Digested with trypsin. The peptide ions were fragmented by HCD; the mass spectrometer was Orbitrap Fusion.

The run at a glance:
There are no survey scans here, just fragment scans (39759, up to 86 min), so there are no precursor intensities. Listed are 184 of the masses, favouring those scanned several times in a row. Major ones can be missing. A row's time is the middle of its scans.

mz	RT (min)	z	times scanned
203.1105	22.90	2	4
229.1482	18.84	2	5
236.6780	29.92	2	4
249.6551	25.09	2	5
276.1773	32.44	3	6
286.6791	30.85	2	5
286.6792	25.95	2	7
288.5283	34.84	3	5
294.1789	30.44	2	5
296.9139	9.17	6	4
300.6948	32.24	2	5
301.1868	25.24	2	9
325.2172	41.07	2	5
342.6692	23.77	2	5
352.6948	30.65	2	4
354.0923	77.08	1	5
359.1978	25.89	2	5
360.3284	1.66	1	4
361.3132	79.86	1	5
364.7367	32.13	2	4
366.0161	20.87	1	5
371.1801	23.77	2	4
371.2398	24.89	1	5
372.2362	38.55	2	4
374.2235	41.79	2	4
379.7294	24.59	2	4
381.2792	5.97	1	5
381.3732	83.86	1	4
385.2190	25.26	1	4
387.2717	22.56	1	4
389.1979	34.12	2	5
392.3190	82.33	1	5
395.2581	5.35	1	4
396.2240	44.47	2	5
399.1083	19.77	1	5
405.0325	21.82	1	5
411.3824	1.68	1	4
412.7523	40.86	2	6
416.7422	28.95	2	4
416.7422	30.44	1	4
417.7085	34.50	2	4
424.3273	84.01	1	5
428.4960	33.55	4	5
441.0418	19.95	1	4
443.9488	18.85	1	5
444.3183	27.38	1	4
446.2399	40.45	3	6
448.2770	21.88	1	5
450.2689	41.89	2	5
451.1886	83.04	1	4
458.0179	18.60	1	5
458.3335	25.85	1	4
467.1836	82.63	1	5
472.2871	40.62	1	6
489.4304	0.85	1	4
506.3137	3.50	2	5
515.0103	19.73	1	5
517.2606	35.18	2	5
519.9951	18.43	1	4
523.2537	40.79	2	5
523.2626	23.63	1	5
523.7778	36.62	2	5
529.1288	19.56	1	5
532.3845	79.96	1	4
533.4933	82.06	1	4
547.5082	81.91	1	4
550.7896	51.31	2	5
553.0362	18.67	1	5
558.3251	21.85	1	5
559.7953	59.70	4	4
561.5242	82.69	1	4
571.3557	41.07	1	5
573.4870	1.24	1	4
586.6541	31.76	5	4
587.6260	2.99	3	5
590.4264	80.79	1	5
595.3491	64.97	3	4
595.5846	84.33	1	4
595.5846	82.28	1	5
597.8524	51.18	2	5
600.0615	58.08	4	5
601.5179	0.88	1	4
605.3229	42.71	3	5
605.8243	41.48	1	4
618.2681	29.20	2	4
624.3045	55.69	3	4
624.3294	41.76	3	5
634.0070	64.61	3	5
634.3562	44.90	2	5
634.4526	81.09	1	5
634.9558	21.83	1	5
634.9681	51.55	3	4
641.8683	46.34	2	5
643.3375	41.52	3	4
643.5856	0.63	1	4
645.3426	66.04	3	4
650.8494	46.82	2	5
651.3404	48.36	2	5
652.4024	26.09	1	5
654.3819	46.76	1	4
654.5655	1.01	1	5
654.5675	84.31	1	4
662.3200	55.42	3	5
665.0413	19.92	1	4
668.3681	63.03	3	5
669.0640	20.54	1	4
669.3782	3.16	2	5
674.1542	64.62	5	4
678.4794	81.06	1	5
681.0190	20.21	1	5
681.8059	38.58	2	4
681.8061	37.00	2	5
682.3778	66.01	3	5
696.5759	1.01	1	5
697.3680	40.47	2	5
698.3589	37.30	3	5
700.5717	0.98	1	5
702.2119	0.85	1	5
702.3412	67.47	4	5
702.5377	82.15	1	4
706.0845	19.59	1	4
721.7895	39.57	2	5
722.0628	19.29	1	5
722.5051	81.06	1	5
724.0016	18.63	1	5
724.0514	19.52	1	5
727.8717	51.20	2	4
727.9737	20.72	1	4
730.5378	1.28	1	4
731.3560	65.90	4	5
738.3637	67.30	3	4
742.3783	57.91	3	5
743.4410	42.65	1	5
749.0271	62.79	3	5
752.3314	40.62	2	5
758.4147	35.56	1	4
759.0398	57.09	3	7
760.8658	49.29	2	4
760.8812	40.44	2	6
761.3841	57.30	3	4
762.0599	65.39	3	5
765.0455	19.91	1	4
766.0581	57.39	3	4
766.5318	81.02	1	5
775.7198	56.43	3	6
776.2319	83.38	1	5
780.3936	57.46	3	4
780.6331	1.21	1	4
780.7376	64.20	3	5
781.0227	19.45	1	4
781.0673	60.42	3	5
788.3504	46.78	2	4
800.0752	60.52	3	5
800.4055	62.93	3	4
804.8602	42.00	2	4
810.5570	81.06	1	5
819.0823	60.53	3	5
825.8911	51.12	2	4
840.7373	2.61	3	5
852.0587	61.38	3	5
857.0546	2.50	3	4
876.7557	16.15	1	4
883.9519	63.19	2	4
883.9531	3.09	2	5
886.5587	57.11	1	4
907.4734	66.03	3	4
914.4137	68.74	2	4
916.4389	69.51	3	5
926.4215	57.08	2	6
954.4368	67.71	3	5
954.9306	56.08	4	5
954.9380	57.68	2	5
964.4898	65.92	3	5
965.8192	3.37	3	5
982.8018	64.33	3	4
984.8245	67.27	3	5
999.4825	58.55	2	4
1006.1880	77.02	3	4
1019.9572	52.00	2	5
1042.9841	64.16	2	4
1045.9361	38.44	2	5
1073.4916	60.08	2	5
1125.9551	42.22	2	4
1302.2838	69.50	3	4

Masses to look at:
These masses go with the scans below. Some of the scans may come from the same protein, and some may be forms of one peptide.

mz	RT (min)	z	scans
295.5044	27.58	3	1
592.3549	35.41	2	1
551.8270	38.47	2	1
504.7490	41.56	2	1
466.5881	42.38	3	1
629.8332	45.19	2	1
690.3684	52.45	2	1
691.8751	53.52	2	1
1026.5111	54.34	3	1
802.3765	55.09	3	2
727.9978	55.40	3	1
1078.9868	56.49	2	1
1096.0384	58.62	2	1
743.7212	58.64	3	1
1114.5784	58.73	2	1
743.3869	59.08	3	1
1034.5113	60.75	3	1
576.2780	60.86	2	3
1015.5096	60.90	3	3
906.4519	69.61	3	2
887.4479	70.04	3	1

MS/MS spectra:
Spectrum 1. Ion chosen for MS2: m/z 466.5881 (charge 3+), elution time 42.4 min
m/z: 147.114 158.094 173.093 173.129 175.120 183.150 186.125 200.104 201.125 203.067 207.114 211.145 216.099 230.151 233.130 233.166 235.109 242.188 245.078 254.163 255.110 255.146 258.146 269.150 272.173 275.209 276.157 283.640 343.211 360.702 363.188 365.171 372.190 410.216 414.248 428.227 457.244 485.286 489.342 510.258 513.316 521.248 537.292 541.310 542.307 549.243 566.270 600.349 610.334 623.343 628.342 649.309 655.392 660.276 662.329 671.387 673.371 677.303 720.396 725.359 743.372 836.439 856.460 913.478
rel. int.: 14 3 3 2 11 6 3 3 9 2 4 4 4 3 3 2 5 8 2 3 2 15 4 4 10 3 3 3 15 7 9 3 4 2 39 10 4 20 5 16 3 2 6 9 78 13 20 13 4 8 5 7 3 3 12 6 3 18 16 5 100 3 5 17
Labelled peaks: 175.120 y1 | 272.173 y2 | 343.211 y3 | 414.248 y4 | 485.286 y5 | 542.307 y6 | 655.392 y7 | 254.163 b2 | 428.227 b4 | 541.310 b5 | 628.342 b6 | 743.372 b7 | 372.190 b7^2 | 856.460 b8 | 913.478 b9 | 457.244 b9^2 | 158.094 y1-NH3 | 255.146 y2-NH3 | 410.216 b4-H2O | 610.334 b6-H2O | 725.359 b7-H2O | 363.188 b7-H2O^2 | 513.316 a5 | 600.349 a6 | 173.129 internal SL-CO | 200.104 internal GAA | 201.125 internal SL | 203.067 internal SD
Shortlist:
#1 RPSSLSDLGAAAPR (confidence 0.99)

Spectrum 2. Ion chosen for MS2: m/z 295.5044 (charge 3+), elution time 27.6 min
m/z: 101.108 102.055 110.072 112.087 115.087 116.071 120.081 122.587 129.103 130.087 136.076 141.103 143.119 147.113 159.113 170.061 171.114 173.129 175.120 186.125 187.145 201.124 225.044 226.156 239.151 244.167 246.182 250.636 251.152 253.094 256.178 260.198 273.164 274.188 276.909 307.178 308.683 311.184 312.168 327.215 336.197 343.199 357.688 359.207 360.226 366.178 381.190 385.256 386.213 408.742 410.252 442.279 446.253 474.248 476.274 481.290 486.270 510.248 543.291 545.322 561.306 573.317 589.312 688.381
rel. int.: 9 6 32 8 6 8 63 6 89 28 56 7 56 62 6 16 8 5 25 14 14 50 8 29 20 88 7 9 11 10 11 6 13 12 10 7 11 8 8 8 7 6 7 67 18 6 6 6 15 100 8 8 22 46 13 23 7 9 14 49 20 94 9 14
Labelled peaks: 147.113 y1 | 244.167 y2 | 122.587 y2^2 | 386.213 y6^2 | 251.152 b2 | 366.178 b3 | 129.103 y1-H2O | 130.087 y1-NH3 | 226.156 y2-H2O | 312.168 b5-H2O^2 | 381.190 internal HDK | 101.108 imm(K) | 110.072 imm(H) | 120.081 imm(F)
Shortlist:
#1 LHDKFPK (confidence 0.98)

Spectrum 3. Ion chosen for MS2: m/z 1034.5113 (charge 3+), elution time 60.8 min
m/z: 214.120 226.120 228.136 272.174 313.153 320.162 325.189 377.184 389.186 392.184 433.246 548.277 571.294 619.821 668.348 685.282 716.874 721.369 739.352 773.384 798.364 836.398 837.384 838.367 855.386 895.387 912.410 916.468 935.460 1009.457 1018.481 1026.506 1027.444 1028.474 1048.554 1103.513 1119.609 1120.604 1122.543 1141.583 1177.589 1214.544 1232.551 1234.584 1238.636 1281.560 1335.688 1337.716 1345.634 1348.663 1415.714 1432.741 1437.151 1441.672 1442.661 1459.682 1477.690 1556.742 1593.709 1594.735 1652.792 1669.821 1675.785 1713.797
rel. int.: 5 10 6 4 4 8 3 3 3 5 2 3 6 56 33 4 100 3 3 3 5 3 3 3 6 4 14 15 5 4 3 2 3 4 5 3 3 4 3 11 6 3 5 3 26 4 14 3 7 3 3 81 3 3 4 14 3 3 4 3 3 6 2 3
Labelled peaks: 272.174 y2 | 916.468 y7 | 1141.583 y9 | 571.294 y9^2 | 1238.636 y10 | 619.821 y10^2 | 1335.688 y11 | 668.348 y11^2 | 1432.741 y12 | 716.874 y12^2 | 320.162 b3 | 433.246 b4 | 548.277 b5 | 773.384 b7 | 1232.551 b11 | 1345.634 b12 | 1459.682 b13 | 1556.742 b14 | 1669.821 b15 | 1415.714 y12-NH3 | 1028.474 b10-H2O | 1214.544 b11-H2O | 1441.672 b13-H2O | 1442.661 b13-NH3 | 1652.792 b15-NH3 | 226.120 internal PQ | 228.136 internal LN | 313.153 internal PQS | 325.189 internal LNP | 389.186 internal QPY | 392.184 internal YLD | 685.282 internal PQSGEE(+57.02)
Shortlist:
#1 GVYLDPQSGEE(+57.02)LNPIPPPPQPYQQQPR (confidence 0.40)
#2 GVYLDPQSGE(+57.02)ELNPIPPPPQPYQQQPR (confidence 0.35)
Too few site-determining ions to place the modification firmly.

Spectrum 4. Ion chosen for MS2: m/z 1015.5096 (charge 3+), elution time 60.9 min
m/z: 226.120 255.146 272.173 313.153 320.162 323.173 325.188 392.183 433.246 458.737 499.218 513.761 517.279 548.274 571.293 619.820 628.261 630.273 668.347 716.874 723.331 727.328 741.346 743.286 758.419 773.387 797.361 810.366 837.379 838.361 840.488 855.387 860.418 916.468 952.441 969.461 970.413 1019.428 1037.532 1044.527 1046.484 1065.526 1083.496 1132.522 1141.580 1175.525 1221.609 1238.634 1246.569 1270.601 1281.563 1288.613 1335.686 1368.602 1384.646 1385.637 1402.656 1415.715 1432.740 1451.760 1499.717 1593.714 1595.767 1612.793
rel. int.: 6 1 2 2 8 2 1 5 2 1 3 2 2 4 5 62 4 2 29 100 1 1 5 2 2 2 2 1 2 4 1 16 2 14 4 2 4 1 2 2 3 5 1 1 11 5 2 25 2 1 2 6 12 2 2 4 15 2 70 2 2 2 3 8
Labelled peaks: 272.173 y2 | 916.468 y7 | 458.737 y7^2 | 1044.527 y8 | 1141.580 y9 | 571.293 y9^2 | 1238.634 y10 | 619.820 y10^2 | 1335.686 y11 | 668.347 y11^2 | 1432.740 y12 | 716.874 y12^2 | 320.162 b3 | 433.246 b4 | 548.274 b5 | 773.387 b7 | 860.418 b8 | 1046.484 b10 | 1175.525 b11 | 1288.613 b12 | 1402.656 b13 | 1499.717 b14 | 1612.793 b15 | 255.146 y2-NH3 | 1221.609 y10-NH3 | 1415.715 y12-NH3 | 1270.601 b12-H2O | 1384.646 b13-H2O | 1385.637 b13-NH3 | 1595.767 b15-NH3 | 226.120 internal PQ | 313.153 internal PQS | 323.173 internal PPQ | 325.188 internal LNP | 392.183 internal YLD | 499.218 internal PQSGE | 517.279 internal PPPPQ | 628.261 internal PQSGEE
Shortlist:
#1 GVYLDPQSGEELNPIPPPPQPYQQQPR (confidence 0.99)

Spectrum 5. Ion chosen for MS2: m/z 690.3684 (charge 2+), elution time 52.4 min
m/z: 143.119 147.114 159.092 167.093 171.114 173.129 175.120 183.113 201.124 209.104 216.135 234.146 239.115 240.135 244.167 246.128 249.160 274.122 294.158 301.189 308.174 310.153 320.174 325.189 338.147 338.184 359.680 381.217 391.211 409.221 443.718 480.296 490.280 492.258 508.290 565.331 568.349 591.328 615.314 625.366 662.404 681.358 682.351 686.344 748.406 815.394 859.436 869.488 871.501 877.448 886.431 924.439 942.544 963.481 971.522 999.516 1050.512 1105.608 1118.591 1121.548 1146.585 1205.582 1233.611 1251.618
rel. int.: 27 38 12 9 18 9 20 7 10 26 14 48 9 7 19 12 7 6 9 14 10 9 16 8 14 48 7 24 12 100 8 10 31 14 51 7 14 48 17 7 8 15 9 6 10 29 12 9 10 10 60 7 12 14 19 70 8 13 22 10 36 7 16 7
Labelled peaks: 147.114 y1 | 234.146 y2 | 381.217 y3 | 565.331 y5 | 615.314 b5 | 686.344 b6 | 815.394 b7 | 886.431 b8 | 443.718 b8^2 | 999.516 b9 | 1146.585 b10 | 1233.611 b11 | 216.135 y2-H2O | 971.522 a9 | 1118.591 a10 | 681.358 precursor-H2O^2
Shortlist:
#1 RTLEDAEALFSK (confidence 0.90)

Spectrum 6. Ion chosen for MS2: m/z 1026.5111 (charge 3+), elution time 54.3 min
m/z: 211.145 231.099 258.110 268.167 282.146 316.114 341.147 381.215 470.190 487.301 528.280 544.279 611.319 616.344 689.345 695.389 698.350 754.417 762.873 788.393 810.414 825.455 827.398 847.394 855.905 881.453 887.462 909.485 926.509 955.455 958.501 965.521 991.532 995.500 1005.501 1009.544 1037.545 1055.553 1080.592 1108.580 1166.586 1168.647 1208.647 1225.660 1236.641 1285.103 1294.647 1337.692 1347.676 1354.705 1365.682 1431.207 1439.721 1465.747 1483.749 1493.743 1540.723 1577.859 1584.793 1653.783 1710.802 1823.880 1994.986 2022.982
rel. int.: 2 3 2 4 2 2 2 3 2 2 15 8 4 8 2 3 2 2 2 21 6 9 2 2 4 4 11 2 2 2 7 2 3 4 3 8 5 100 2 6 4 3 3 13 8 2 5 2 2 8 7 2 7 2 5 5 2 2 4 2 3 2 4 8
Labelled peaks: 487.301 y4 | 616.344 y5 | 788.393 y7 | 887.462 y8 | 958.501 y9 | 1055.553 y10 | 528.280 y10^2 | 1168.647 y11 | 1225.660 y12 | 1354.705 y13 | 1483.749 y14 | 1584.793 y15 | 1439.721 y26^2 | 695.389 b6 | 810.414 b7 | 881.453 b8 | 995.500 b9 | 1108.580 b10 | 1236.641 b11 | 1365.682 b12 | 1493.743 b13 | 955.455 b17^2 | 2022.982 b18 | 1037.545 y10-H2O | 1465.747 y14-H2O | 1823.880 y17-H2O | 1431.207 y26-NH3^2 | 1347.676 b12-H2O | 1080.592 a10 | 1208.647 a11 | 1337.692 a12 | 1994.986 a18 | 211.145 internal PL | 231.099 internal TE | 258.110 internal QE | 268.167 internal GLP | 316.114 internal EEG | 611.319 internal PLERD
Shortlist:
#1 AQPLERDANLQEQTEEGLPAVGDEQLAR (confidence 0.99)

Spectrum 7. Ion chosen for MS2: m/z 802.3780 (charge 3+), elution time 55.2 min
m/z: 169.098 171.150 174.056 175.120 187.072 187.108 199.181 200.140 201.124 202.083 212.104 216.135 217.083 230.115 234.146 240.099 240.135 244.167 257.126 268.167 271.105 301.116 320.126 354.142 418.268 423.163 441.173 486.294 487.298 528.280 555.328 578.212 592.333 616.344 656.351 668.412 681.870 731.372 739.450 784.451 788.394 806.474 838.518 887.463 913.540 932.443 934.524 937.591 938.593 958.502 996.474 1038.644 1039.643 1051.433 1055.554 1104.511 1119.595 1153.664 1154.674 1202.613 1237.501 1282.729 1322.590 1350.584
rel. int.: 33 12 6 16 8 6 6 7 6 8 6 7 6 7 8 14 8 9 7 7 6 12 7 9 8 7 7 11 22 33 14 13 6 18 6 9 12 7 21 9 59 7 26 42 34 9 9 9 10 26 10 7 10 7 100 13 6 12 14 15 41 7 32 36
Against scan 6, the neutral mass is about 672.40 Da lighter. Shared peaks include scan 6's y4, y5, y7, y8, y9, y10 and y10^2. Shifted by that mass: scan 6's b18 to 1350.584 (b12 here).
Labelled peaks: 175.120 y1 | 487.298 y4 | 616.344 y5 | 731.372 y6 | 788.394 y7 | 887.463 y8 | 958.502 y9 | 1055.554 y10 | 528.280 y10^2 | 932.443 y17^2 | 996.474 y18^2 | 187.072 b2 | 301.116 b3 | 1051.433 b9 | 1237.501 b11 | 1350.584 b12 | 1322.590 a12 | 169.098 internal PA | 212.104 internal QT-H2O | 230.115 internal QT | 268.167 internal GLP
Shortlist:
#1 DANLQEQTEEGLPAVGDEQLAR + a sodium ion in place of a proton (+21.982 Da) (site open) (confidence 0.90)

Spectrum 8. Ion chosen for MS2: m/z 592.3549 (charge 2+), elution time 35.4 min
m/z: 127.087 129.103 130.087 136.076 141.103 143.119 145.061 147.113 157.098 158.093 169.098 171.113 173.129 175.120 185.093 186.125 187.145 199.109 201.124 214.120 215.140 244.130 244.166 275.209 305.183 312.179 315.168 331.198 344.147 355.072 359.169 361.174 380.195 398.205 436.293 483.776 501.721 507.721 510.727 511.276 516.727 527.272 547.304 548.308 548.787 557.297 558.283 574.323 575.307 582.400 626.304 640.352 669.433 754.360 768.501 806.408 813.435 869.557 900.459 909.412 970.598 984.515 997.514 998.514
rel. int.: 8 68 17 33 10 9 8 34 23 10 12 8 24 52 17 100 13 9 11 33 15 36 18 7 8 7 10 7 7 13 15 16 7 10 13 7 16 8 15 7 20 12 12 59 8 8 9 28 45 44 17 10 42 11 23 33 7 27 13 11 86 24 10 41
Labelled peaks: 147.113 y1 | 275.209 y2 | 582.400 y5 | 669.433 y6 | 768.501 y7 | 869.557 y8 | 970.598 y9 | 214.120 b2 | 315.168 b3 | 129.103 y1-H2O | 130.087 y1-NH3 | 398.205 b4-H2O | 186.125 a2 | 436.293 internal PPLK
Shortlist:
#1 NVTTVSPPLKK (confidence 0.99)

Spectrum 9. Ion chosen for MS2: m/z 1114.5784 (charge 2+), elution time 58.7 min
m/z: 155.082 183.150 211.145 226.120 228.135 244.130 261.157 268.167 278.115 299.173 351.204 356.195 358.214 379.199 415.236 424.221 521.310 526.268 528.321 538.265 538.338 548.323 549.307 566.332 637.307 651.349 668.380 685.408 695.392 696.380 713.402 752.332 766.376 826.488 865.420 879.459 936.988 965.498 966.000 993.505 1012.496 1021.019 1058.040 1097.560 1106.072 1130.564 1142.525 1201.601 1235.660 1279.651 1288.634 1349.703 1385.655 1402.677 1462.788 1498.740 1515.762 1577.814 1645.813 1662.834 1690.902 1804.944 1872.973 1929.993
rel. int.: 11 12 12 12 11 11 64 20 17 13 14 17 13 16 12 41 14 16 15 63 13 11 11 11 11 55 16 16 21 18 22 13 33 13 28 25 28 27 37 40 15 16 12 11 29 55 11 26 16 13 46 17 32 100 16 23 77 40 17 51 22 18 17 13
Labelled peaks: 261.157 y2 | 424.221 y3 | 538.265 y4 | 651.349 y5 | 766.376 y6 | 879.459 y7 | 993.505 y8 | 1130.564 y9 | 1201.601 y10 | 1288.634 y11 | 1402.677 y12 | 1515.762 y13 | 1662.834 y14 | 1872.973 y16 | 936.988 y16^2 | 1929.993 y17 | 965.498 y17^2 | 1058.040 y19^2 | 299.173 b3 | 356.195 b4 | 566.332 b6 | 713.402 b7 | 826.488 b8 | 1235.660 b12 | 1349.703 b13 | 1462.788 b14 | 1577.814 b15 | 1690.902 b16 | 1804.944 b17 | 244.130 y2-NH3 | 1385.655 y12-NH3 | 1498.740 y13-NH3 | 1645.813 y14-NH3 | 1021.019 y18-NH3^2 | 548.323 b6-H2O | 549.307 b6-NH3 | 695.392 b7-H2O | 696.380 b7-NH3 | 538.338 a6 | 685.408 a7 | 1106.072 precursor-NH3^2 | 155.082 internal GP | 183.150 internal PL-CO | 211.145 internal PL | 228.135 internal IN | 268.167 internal GPL | 278.115 internal NY | 358.214 internal PLF | 415.236 internal GPLF | 966.000 y17^2 13C
Shortlist:
#1 LGQGPLFINSAHNLDINYNK (confidence 0.99)

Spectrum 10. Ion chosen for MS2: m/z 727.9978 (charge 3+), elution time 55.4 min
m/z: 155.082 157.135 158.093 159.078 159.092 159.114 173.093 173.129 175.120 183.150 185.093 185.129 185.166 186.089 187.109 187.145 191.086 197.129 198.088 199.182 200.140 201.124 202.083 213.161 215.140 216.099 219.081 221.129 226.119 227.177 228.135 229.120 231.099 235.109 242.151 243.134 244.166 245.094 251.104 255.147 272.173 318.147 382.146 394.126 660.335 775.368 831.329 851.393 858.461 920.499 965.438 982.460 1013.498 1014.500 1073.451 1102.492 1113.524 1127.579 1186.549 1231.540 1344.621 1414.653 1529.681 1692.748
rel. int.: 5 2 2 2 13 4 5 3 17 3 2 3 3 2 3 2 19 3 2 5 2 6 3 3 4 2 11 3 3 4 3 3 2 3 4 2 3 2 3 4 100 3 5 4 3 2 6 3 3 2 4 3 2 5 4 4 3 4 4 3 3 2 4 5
Labelled peaks: 175.120 y1 | 272.173 y2 | 851.393 y7 | 965.438 y8 | 1102.492 y9 | 1231.540 y10 | 1344.621 y11 | 982.460 y16^2 | 219.081 b2 | 382.146 b3 | 158.093 y1-NH3 | 255.147 y2-NH3 | 155.082 b2-CH4SO | 318.147 b3-CH4SO | 191.086 a2 | 159.114 internal VS-CO | 187.109 internal VS | 199.182 internal LI-CO | 201.124 internal DL-CO | 215.140 internal LE-CO | 227.177 internal LI | 229.120 internal DL | 235.109 internal AY | 243.134 internal LE | 394.126 internal YDD
Shortlist:
#1 M(+15.99)AYDDLILEHNYDVSDPR (confidence 0.99)

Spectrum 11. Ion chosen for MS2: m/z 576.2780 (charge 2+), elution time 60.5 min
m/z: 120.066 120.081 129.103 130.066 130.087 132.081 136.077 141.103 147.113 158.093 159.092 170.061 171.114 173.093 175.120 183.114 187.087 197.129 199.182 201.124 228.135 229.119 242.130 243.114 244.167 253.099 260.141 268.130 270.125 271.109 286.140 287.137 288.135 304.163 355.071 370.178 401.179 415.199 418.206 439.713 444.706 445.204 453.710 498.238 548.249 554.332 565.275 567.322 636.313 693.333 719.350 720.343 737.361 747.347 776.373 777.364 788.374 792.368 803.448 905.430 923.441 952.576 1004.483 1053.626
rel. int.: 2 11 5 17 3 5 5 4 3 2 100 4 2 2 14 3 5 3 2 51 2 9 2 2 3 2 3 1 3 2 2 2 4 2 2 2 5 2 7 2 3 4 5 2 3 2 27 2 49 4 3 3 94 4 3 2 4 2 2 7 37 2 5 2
Labelled peaks: 175.120 y1 | 304.163 y2 | 418.206 y3 | 565.275 y4 | 636.313 y5 | 737.361 y6 | 923.441 y7 | 229.119 b2 | 415.199 b3 | 158.093 y1-NH3 | 287.137 y2-NH3 | 401.179 y3-NH3 | 548.249 y4-NH3 | 719.350 y6-H2O | 905.430 y7-H2O | 453.710 y7-NH3^2 | 498.238 b4-H2O | 201.124 a2 | 173.093 internal TA | 260.141 internal WT-CO | 270.125 internal WT-H2O | 288.135 internal WT | 120.081 imm(F) | 159.092 imm(W)
Shortlist:
#1 DLWTAFNER (confidence 0.99)

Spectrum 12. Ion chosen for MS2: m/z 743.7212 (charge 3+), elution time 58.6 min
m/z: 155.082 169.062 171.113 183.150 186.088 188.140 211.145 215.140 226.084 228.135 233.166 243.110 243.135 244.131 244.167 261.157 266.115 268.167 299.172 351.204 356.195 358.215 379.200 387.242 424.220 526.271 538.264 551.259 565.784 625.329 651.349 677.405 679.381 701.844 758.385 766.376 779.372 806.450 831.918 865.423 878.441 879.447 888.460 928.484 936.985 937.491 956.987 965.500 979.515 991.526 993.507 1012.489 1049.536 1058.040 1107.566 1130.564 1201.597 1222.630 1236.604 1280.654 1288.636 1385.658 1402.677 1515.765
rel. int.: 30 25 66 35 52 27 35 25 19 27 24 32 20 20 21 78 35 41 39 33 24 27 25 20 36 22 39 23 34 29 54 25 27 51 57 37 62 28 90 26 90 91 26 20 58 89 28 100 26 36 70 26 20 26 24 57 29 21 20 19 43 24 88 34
Labelled peaks: 261.157 y2 | 424.220 y3 | 538.264 y4 | 651.349 y5 | 766.376 y6 | 993.507 y8 | 1130.564 y9 | 565.784 y9^2 | 1201.597 y10 | 1288.636 y11 | 1402.677 y12 | 701.844 y12^2 | 1515.765 y13 | 758.385 y13^2 | 831.918 y14^2 | 888.460 y15^2 | 936.985 y16^2 | 965.500 y17^2 | 1058.040 y19^2 | 171.113 b2 | 299.172 b3 | 356.195 b4 | 244.131 y2-NH3 | 1385.658 y12-NH3 | 928.484 y16-NH3^2 | 956.987 y17-NH3^2 | 1049.536 y19-NH3^2 | 155.082 internal GP | 183.150 internal PL-CO | 186.088 internal GQ | 211.145 internal PL | 228.135 internal IN | 243.110 internal GQG | 268.167 internal GPL | 358.215 internal PLF | 937.491 y16^2 13C
Shortlist:
#1 LGQGPLFINSAHNLDINYNK at M+1 (confidence 0.99)

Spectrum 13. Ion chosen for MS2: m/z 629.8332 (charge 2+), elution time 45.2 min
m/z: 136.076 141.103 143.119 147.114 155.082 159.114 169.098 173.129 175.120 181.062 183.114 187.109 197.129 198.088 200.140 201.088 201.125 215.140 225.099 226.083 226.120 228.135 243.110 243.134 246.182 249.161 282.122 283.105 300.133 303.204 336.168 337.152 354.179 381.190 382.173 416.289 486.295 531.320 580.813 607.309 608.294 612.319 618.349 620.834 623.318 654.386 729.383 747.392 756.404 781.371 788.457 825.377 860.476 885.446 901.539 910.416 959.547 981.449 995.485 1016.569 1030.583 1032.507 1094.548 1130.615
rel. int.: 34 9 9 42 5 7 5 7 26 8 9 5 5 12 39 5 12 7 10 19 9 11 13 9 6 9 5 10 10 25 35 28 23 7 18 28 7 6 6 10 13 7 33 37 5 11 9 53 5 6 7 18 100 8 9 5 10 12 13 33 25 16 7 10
Labelled peaks: 147.114 y1 | 246.182 y2 | 303.204 y3 | 416.289 y4 | 531.320 y5 | 618.349 y6 | 747.392 y7 | 860.476 y8 | 959.547 y9 | 1016.569 y10 | 1130.615 y11 | 243.110 b2 | 300.133 b3 | 729.383 y7-H2O | 225.099 b2-H2O | 226.083 b2-NH3 | 282.122 b3-H2O | 283.105 b3-NH3 | 381.190 b4-H2O | 382.173 b4-NH3 | 623.318 b6-H2O | 825.377 b8-H2O | 995.485 b10-H2O | 1094.548 b11-H2O | 620.834 precursor-H2O^2 | 215.140 internal LE-CO | 243.134 internal LE
Shortlist:
#1 QNGVLESDIGVK (confidence 0.99)

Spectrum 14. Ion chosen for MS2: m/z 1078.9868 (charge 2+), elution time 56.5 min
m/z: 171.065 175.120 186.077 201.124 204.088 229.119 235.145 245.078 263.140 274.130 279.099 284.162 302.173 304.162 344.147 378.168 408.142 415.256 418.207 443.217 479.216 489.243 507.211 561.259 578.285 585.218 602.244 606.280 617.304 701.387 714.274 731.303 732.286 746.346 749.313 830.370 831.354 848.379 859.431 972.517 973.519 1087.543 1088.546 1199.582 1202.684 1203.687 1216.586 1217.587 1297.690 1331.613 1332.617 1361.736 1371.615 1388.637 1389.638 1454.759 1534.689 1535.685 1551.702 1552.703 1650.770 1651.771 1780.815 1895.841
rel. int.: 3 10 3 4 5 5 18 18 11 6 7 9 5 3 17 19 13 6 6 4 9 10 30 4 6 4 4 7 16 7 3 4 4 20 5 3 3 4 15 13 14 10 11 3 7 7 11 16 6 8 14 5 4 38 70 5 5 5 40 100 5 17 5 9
Labelled peaks: 175.120 y1 | 304.162 y2 | 418.207 y3 | 489.243 y4 | 617.304 y5 | 746.346 y6 | 859.431 y7 | 972.517 y8 | 1087.543 y9 | 1216.586 y10 | 1331.613 y11 | 1388.637 y12 | 1551.702 y13 | 1650.770 y14 | 263.140 b2 | 378.168 b3 | 507.211 b4 | 606.280 b5 | 1371.615 y12-NH3 | 235.145 a2 | 479.216 a4 | 578.285 a5 | 344.147 internal DEV | 408.142 internal YDE | 973.519 y8 13C | 1088.546 y9 13C | 1217.587 y10 13C
Shortlist:
#1 VYDEVYGDEDLLEQANER (confidence 0.99)

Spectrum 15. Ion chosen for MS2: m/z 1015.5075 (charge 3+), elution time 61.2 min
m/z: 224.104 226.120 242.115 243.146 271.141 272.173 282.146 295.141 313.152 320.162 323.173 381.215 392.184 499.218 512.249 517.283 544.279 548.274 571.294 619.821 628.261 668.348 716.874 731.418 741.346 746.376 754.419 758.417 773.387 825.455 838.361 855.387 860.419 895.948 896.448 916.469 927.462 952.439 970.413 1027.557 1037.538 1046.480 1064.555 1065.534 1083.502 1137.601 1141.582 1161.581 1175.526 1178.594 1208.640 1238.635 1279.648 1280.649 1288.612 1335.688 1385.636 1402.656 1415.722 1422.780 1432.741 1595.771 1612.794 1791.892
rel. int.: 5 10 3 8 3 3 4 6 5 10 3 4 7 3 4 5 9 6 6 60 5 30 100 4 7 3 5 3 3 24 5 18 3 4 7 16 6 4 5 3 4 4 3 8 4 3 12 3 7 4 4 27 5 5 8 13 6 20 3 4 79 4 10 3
Same precursor as scan 4 and at about the same time. Shared peaks include scan 4's y9, y9^2, y10, y10^2, y11, y11^2, y12 and y12^2.
Labelled peaks: 272.173 y2 | 916.469 y7 | 1141.582 y9 | 571.294 y9^2 | 1238.635 y10 | 619.821 y10^2 | 1335.688 y11 | 668.348 y11^2 | 1432.741 y12 | 716.874 y12^2 | 1064.555 y18^2 | 320.162 b3 | 548.274 b5 | 773.387 b7 | 860.419 b8 | 1046.480 b10 | 1175.526 b11 | 1288.612 b12 | 1402.656 b13 | 1612.794 b15 | 1415.722 y12-NH3 | 1385.636 b13-NH3 | 1595.771 b15-NH3 | 226.120 internal PQ | 295.141 internal PQS-H2O | 313.152 internal PQS | 323.173 internal PPQ | 392.184 internal YLD | 499.218 internal PQSGE | 517.283 internal PPPPQ | 628.261 internal PQSGEE
Shortlist:
#1 GVYLDPQSGEELNPIPPPPQPYQQQPR (confidence 0.99)

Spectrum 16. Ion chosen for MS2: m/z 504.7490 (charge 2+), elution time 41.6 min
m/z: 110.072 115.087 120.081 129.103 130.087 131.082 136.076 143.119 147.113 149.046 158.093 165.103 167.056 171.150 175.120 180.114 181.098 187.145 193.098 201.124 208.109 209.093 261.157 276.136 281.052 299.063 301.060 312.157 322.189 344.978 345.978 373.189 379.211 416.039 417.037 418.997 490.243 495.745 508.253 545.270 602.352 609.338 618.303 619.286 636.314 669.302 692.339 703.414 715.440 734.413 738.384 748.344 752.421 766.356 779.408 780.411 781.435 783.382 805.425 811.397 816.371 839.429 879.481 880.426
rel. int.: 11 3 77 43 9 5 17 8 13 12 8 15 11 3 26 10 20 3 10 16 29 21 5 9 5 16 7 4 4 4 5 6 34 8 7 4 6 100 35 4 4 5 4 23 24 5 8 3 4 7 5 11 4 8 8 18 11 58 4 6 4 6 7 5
Labelled peaks: 175.120 y1 | 322.189 y2 | 379.211 y3 | 508.253 y4 | 636.314 y5 | 783.382 y6 | 373.189 b3 | 158.093 y1-NH3 | 490.243 y4-H2O | 618.303 y5-H2O | 619.286 y5-NH3 | 766.356 y6-NH3 | 208.109 b2-H2O | 209.093 b2-NH3 | 669.302 b6-H2O | 816.371 b7-H2O | 495.745 precursor-H2O^2 | 276.136 internal FQ | 120.081 imm(F)
Shortlist:
#1 QPFQEGFR (confidence 0.99)

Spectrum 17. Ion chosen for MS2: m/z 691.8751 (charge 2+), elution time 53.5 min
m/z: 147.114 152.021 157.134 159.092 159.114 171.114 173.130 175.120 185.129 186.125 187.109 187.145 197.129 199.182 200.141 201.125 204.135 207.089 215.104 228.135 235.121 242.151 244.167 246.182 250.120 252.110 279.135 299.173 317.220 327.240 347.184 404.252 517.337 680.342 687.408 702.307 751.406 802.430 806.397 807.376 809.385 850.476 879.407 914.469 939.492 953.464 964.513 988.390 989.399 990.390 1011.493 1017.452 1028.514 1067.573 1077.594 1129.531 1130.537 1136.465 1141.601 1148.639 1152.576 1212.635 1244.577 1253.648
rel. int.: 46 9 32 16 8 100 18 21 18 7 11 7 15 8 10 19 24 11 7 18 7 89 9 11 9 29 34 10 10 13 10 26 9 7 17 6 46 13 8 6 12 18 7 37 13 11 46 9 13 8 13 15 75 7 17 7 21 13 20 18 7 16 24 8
Labelled peaks: 147.114 y1 | 204.135 y2 | 317.220 y3 | 404.252 y4 | 517.337 y5 | 751.406 y7 | 914.469 y8 | 1028.514 y9 | 1141.601 y10 | 1212.635 y11 | 171.114 b2 | 242.151 b3 | 186.125 y2-H2O | 187.109 y2-NH3 | 687.408 y7-CH4SO | 850.476 y8-CH4SO | 964.513 y9-CH4SO | 1011.493 y9-NH3 | 1077.594 y10-CH4SO | 1148.639 y11-CH4SO | 157.134 internal AI-CO | 173.130 internal LS-CO | 185.129 internal AI | 200.141 internal IN-CO | 201.125 internal LS | 228.135 internal IN | 299.173 internal AIN
Shortlist:
#1 VAAINYSM(+15.99)LSLGK (confidence 0.90)

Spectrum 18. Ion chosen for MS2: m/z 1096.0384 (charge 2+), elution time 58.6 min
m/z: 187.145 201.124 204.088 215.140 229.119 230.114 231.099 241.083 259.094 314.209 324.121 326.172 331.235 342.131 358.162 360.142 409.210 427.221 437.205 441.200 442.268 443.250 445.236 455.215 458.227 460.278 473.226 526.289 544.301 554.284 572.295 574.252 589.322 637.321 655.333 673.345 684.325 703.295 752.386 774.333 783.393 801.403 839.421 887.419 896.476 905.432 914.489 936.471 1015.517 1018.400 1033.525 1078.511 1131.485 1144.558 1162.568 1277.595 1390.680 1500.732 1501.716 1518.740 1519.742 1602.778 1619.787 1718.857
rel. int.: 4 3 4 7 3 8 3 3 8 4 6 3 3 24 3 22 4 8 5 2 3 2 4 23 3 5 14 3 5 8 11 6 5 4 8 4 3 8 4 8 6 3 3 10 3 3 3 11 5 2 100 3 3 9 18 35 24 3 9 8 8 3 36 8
Labelled peaks: 331.235 y3 | 460.278 y4 | 589.322 y5 | 752.386 y6 | 839.421 y7 | 936.471 y8 | 1033.525 y9 | 1162.568 y10 | 1277.595 y11 | 1390.680 y12 | 1518.740 y13 | 1619.787 y14 | 1718.857 y15 | 259.094 b2 | 360.142 b3 | 473.226 b4 | 572.295 b5 | 673.345 b6 | 801.403 b7 | 914.489 b8 | 314.209 y3-NH3 | 442.268 y4-H2O | 443.250 y4-NH3 | 1015.517 y9-H2O | 1144.558 y10-H2O | 1500.732 y13-H2O | 1501.716 y13-NH3 | 241.083 b2-H2O | 342.131 b3-H2O | 455.215 b4-H2O | 554.284 b5-H2O | 655.333 b6-H2O | 783.393 b7-H2O | 896.476 b8-H2O | 231.099 a2 | 544.301 a5 | 187.145 internal TL-CO | 201.124 internal VT | 215.140 internal TL | 229.119 internal ID | 230.114 internal TQ | 358.162 internal IDE | 458.227 internal TQID | 574.252 internal PPSYE | 703.295 internal PPSYEE | 1519.742 y13 13C
Shortlist:
#1 EETLVTQIDEPPSYEEALK (confidence 0.99)

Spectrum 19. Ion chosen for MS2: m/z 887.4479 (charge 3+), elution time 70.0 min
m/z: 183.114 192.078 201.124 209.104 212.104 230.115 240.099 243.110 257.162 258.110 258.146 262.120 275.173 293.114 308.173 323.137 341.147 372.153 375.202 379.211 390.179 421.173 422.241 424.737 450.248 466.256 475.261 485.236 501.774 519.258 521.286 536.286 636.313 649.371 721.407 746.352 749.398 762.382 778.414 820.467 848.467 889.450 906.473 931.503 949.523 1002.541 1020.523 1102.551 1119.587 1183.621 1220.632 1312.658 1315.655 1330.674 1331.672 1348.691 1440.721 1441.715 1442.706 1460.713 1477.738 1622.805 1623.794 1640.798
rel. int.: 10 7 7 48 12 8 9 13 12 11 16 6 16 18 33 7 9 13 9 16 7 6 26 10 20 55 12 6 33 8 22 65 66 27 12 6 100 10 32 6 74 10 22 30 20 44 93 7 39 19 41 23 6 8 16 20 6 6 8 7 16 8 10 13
Labelled peaks: 275.173 y2 | 422.241 y3 | 536.286 y4 | 649.371 y5 | 778.414 y6 | 906.473 y7 | 1020.523 y8 | 1119.587 y9 | 1220.632 y10 | 1348.691 y11 | 1477.738 y12 | 209.104 b2 | 308.173 b3 | 379.211 b4 | 450.248 b5 | 521.286 b6 | 636.313 b7 | 749.398 b8 | 375.202 b8^2 | 848.467 b9 | 424.737 b9^2 | 949.523 b10 | 475.261 b10^2 | 1183.621 b12 | 1312.658 b13 | 1440.721 b14 | 257.162 y2-H2O | 258.146 y2-NH3 | 519.258 y4-NH3 | 889.450 y7-NH3 | 1102.551 y9-NH3 | 1330.674 y11-H2O | 1331.672 y11-NH3 | 1460.713 y12-NH3 | 931.503 b10-H2O | 466.256 b10-H2O^2 | 1002.541 b11-H2O | 501.774 b11-H2O^2 | 762.382 b15-H2O^2 | 721.407 a8 | 820.467 a9 | 183.114 internal VT-H2O | 201.124 internal VT | 212.104 internal QT-H2O | 230.115 internal QT | 240.099 internal EQ-H2O | 243.110 internal NQ | 258.110 internal EQ | 262.120 internal NF | 293.114 internal YE | 372.153 internal NQE | 390.179 internal NFQ | 421.173 internal YEQ | 485.236 internal NQEI | 1441.715 b14 13C | 1442.706 b14 13C2
Shortlist:
#1 AHVAAADLVTAYEQTVNQEINFQK (confidence 0.99)

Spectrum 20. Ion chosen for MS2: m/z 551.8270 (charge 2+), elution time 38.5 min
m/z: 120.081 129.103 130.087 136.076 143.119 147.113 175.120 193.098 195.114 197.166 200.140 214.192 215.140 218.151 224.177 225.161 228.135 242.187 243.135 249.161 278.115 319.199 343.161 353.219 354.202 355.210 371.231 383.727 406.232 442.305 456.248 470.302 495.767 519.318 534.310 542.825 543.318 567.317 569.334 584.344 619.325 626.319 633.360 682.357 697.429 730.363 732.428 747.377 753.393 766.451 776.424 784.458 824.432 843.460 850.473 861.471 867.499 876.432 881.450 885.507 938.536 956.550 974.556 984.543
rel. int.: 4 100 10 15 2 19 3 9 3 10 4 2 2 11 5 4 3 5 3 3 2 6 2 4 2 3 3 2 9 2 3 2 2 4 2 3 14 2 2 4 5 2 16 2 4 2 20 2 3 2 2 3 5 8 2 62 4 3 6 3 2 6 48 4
Labelled peaks: 147.113 y1 | 218.151 y2 | 319.199 y3 | 406.232 y4 | 519.318 y5 | 633.360 y6 | 732.428 y7 | 861.471 y8 | 974.556 y9 | 242.187 b2 | 371.231 b3 | 470.302 b4 | 584.344 b5 | 697.429 b6 | 784.458 b7 | 885.507 b8 | 956.550 b9 | 129.103 y1-H2O | 130.087 y1-NH3 | 200.140 y2-H2O | 843.460 y8-H2O | 224.177 b2-H2O | 225.161 b2-NH3 | 353.219 b3-H2O | 354.202 b3-NH3 | 567.317 b5-NH3 | 766.451 b7-H2O | 383.727 b7-H2O^2 | 867.499 b8-H2O | 938.536 b9-H2O | 214.192 a2 | 442.305 a4 | 542.825 precursor-H2O^2 | 543.318 precursor-NH3^2 | 215.140 internal LE-CO | 228.135 internal NL | 243.135 internal LE | 343.161 internal EVN | 456.248 internal LEVN
Shortlist:
#1 KLEVNLSTAK (confidence 0.99)

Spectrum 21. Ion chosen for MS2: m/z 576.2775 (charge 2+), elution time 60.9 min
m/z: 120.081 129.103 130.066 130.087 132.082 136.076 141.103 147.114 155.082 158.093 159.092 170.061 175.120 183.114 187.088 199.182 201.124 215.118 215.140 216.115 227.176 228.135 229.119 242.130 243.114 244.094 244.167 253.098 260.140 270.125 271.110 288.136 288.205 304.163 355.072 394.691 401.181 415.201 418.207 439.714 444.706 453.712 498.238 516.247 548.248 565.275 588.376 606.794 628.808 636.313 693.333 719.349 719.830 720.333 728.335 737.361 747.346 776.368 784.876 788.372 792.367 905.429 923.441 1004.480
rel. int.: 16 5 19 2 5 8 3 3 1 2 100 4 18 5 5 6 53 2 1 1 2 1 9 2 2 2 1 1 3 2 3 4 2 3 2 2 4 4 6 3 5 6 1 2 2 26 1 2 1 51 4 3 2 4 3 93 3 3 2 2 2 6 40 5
The same precursor as scan 11 and at about the same time. Recurring here: that scan's b3, y1, y2, y3, y4, y5, y6 and y7.
Labelled peaks: 175.120 y1 | 304.163 y2 | 418.207 y3 | 565.275 y4 | 636.313 y5 | 737.361 y6 | 923.441 y7 | 229.119 b2 | 415.201 b3 | 516.247 b4 | 158.093 y1-NH3 | 401.181 y3-NH3 | 548.248 y4-NH3 | 719.349 y6-H2O | 720.333 y6-NH3 | 905.429 y7-H2O | 453.712 y7-NH3^2 | 498.238 b4-H2O | 201.124 a2 | 244.094 internal NE | 260.140 internal WT-CO | 270.125 internal WT-H2O | 288.136 internal WT | 120.081 imm(F) | 159.092 imm(W)
Shortlist:
#1 DLWTAFNER (confidence 0.99)

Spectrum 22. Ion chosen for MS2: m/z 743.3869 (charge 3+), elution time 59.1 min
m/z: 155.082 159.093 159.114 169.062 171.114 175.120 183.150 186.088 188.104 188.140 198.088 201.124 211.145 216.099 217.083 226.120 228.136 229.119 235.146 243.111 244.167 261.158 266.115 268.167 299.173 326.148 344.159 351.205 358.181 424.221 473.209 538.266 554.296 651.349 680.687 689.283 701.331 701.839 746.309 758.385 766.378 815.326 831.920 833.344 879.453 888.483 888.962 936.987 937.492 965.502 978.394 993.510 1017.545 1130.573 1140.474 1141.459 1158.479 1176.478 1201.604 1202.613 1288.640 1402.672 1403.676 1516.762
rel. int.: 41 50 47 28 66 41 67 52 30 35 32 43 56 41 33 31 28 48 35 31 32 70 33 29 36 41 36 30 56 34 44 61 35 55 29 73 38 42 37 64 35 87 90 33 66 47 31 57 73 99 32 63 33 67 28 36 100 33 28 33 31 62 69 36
Same neutral mass as scan 9, at another charge and at about the same time. Shared peaks include that scan's y7, y8, y9, y10, y11, y12, y16^2 and y17^2.
Labelled peaks: 261.158 y2 | 424.221 y3 | 538.266 y4 | 651.349 y5 | 766.378 y6 | 879.453 y7 | 993.510 y8 | 1130.573 y9 | 1201.604 y10 | 1288.640 y11 | 1402.672 y12 | 701.839 y12^2 | 758.385 y13^2 | 831.920 y14^2 | 936.987 y16^2 | 965.502 y17^2 | 171.114 b2 | 299.173 b3 | 243.111 internal GQG | 268.167 internal GPL | 937.492 y16^2 13C | 1202.613 y10 13C | 1403.676 y12 13C
Shortlist:
#1 LGQGPLFINSAHNLDINYNK (confidence 0.99)

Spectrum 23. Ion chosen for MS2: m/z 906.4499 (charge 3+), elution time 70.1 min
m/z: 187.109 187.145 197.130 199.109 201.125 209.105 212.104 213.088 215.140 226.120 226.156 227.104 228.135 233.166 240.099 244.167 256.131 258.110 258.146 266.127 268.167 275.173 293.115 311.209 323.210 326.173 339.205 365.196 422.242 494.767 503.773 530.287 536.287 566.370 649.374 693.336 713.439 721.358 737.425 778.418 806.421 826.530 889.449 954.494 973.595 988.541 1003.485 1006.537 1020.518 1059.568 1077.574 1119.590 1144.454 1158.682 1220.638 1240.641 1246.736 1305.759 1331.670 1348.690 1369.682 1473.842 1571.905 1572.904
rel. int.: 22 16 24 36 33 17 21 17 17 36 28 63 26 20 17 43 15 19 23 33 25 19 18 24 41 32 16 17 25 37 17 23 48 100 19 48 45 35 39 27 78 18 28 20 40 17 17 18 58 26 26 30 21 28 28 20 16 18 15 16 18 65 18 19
Relative to scan 19, this peptide measures about 57.01 Da heavier. Shared peaks include scan 19's y3, y4, y5, y6, y8, y9, y10 and y11. Moved by the same mass, divided by the ion's charge: scan 19's b8 to 806.421, b10 to 1006.537, b10^2 to 503.773, b12 to 1240.641, b13 to 1369.682.
Labelled peaks: 275.173 y2 | 422.242 y3 | 536.287 y4 | 649.374 y5 | 778.418 y6 | 1020.518 y8 | 1119.590 y9 | 1220.638 y10 | 1348.690 y11 | 266.127 b2 | 365.196 b3 | 693.336 b7 | 806.421 b8 | 1006.537 b10 | 503.773 b10^2 | 1077.574 b11 | 1240.641 b12 | 1369.682 b13 | 258.146 y2-NH3 | 889.449 y7-NH3 | 1003.485 y8-NH3 | 1331.670 y11-NH3 | 494.767 b10-H2O^2 | 1059.568 b11-H2O | 530.287 b11-H2O^2 | 258.110 internal AAD
Shortlist:
#1 AH(+57.02)VAAADLVTAYEQTVNQEINFQK (confidence 0.65)
#2 (+57.02)-AHVAAADLVTAYEQTVNQEINFQK (confidence 0.05)
Too few site-determining ions to place the modification firmly.

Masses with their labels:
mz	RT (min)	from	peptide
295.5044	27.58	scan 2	LHDKFPK
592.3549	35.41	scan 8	NVTTVSPPLKK
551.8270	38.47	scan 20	KLEVNLSTAK
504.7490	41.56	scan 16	QPFQEGFR
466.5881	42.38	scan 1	RPSSLSDLGAAAPR
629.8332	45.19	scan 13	QNGVLESDIGVK
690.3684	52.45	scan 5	RTLEDAEALFSK
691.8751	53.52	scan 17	VAAINYSM(+15.99)LSLGK
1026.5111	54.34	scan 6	AQPLERDANLQEQTEEGLPAVGDEQLAR
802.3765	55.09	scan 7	DANLQEQTEEGLPAVGDEQLAR with a sodium ion in place of a proton (+21.982 Da); the site is not settled
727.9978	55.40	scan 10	M(+15.99)AYDDLILEHNYDVSDPR
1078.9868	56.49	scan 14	VYDEVYGDEDLLEQANER
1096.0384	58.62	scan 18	EETLVTQIDEPPSYEEALK
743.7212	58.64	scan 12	LGQGPLFINSAHNLDINYNK at M+1
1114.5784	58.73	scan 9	LGQGPLFINSAHNLDINYNK
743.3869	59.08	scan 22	LGQGPLFINSAHNLDINYNK
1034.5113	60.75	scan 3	GVYLDPQSGEE(+57.02)LNPIPPPPQPYQQQPR (only a guess)
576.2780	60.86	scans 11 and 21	DLWTAFNER
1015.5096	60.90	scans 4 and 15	GVYLDPQSGEELNPIPPPPQPYQQQPR
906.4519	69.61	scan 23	AH(+57.02)VAAADLVTAYEQTVNQEINFQK (uncertain)
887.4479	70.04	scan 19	AHVAAADLVTAYEQTVNQEINFQK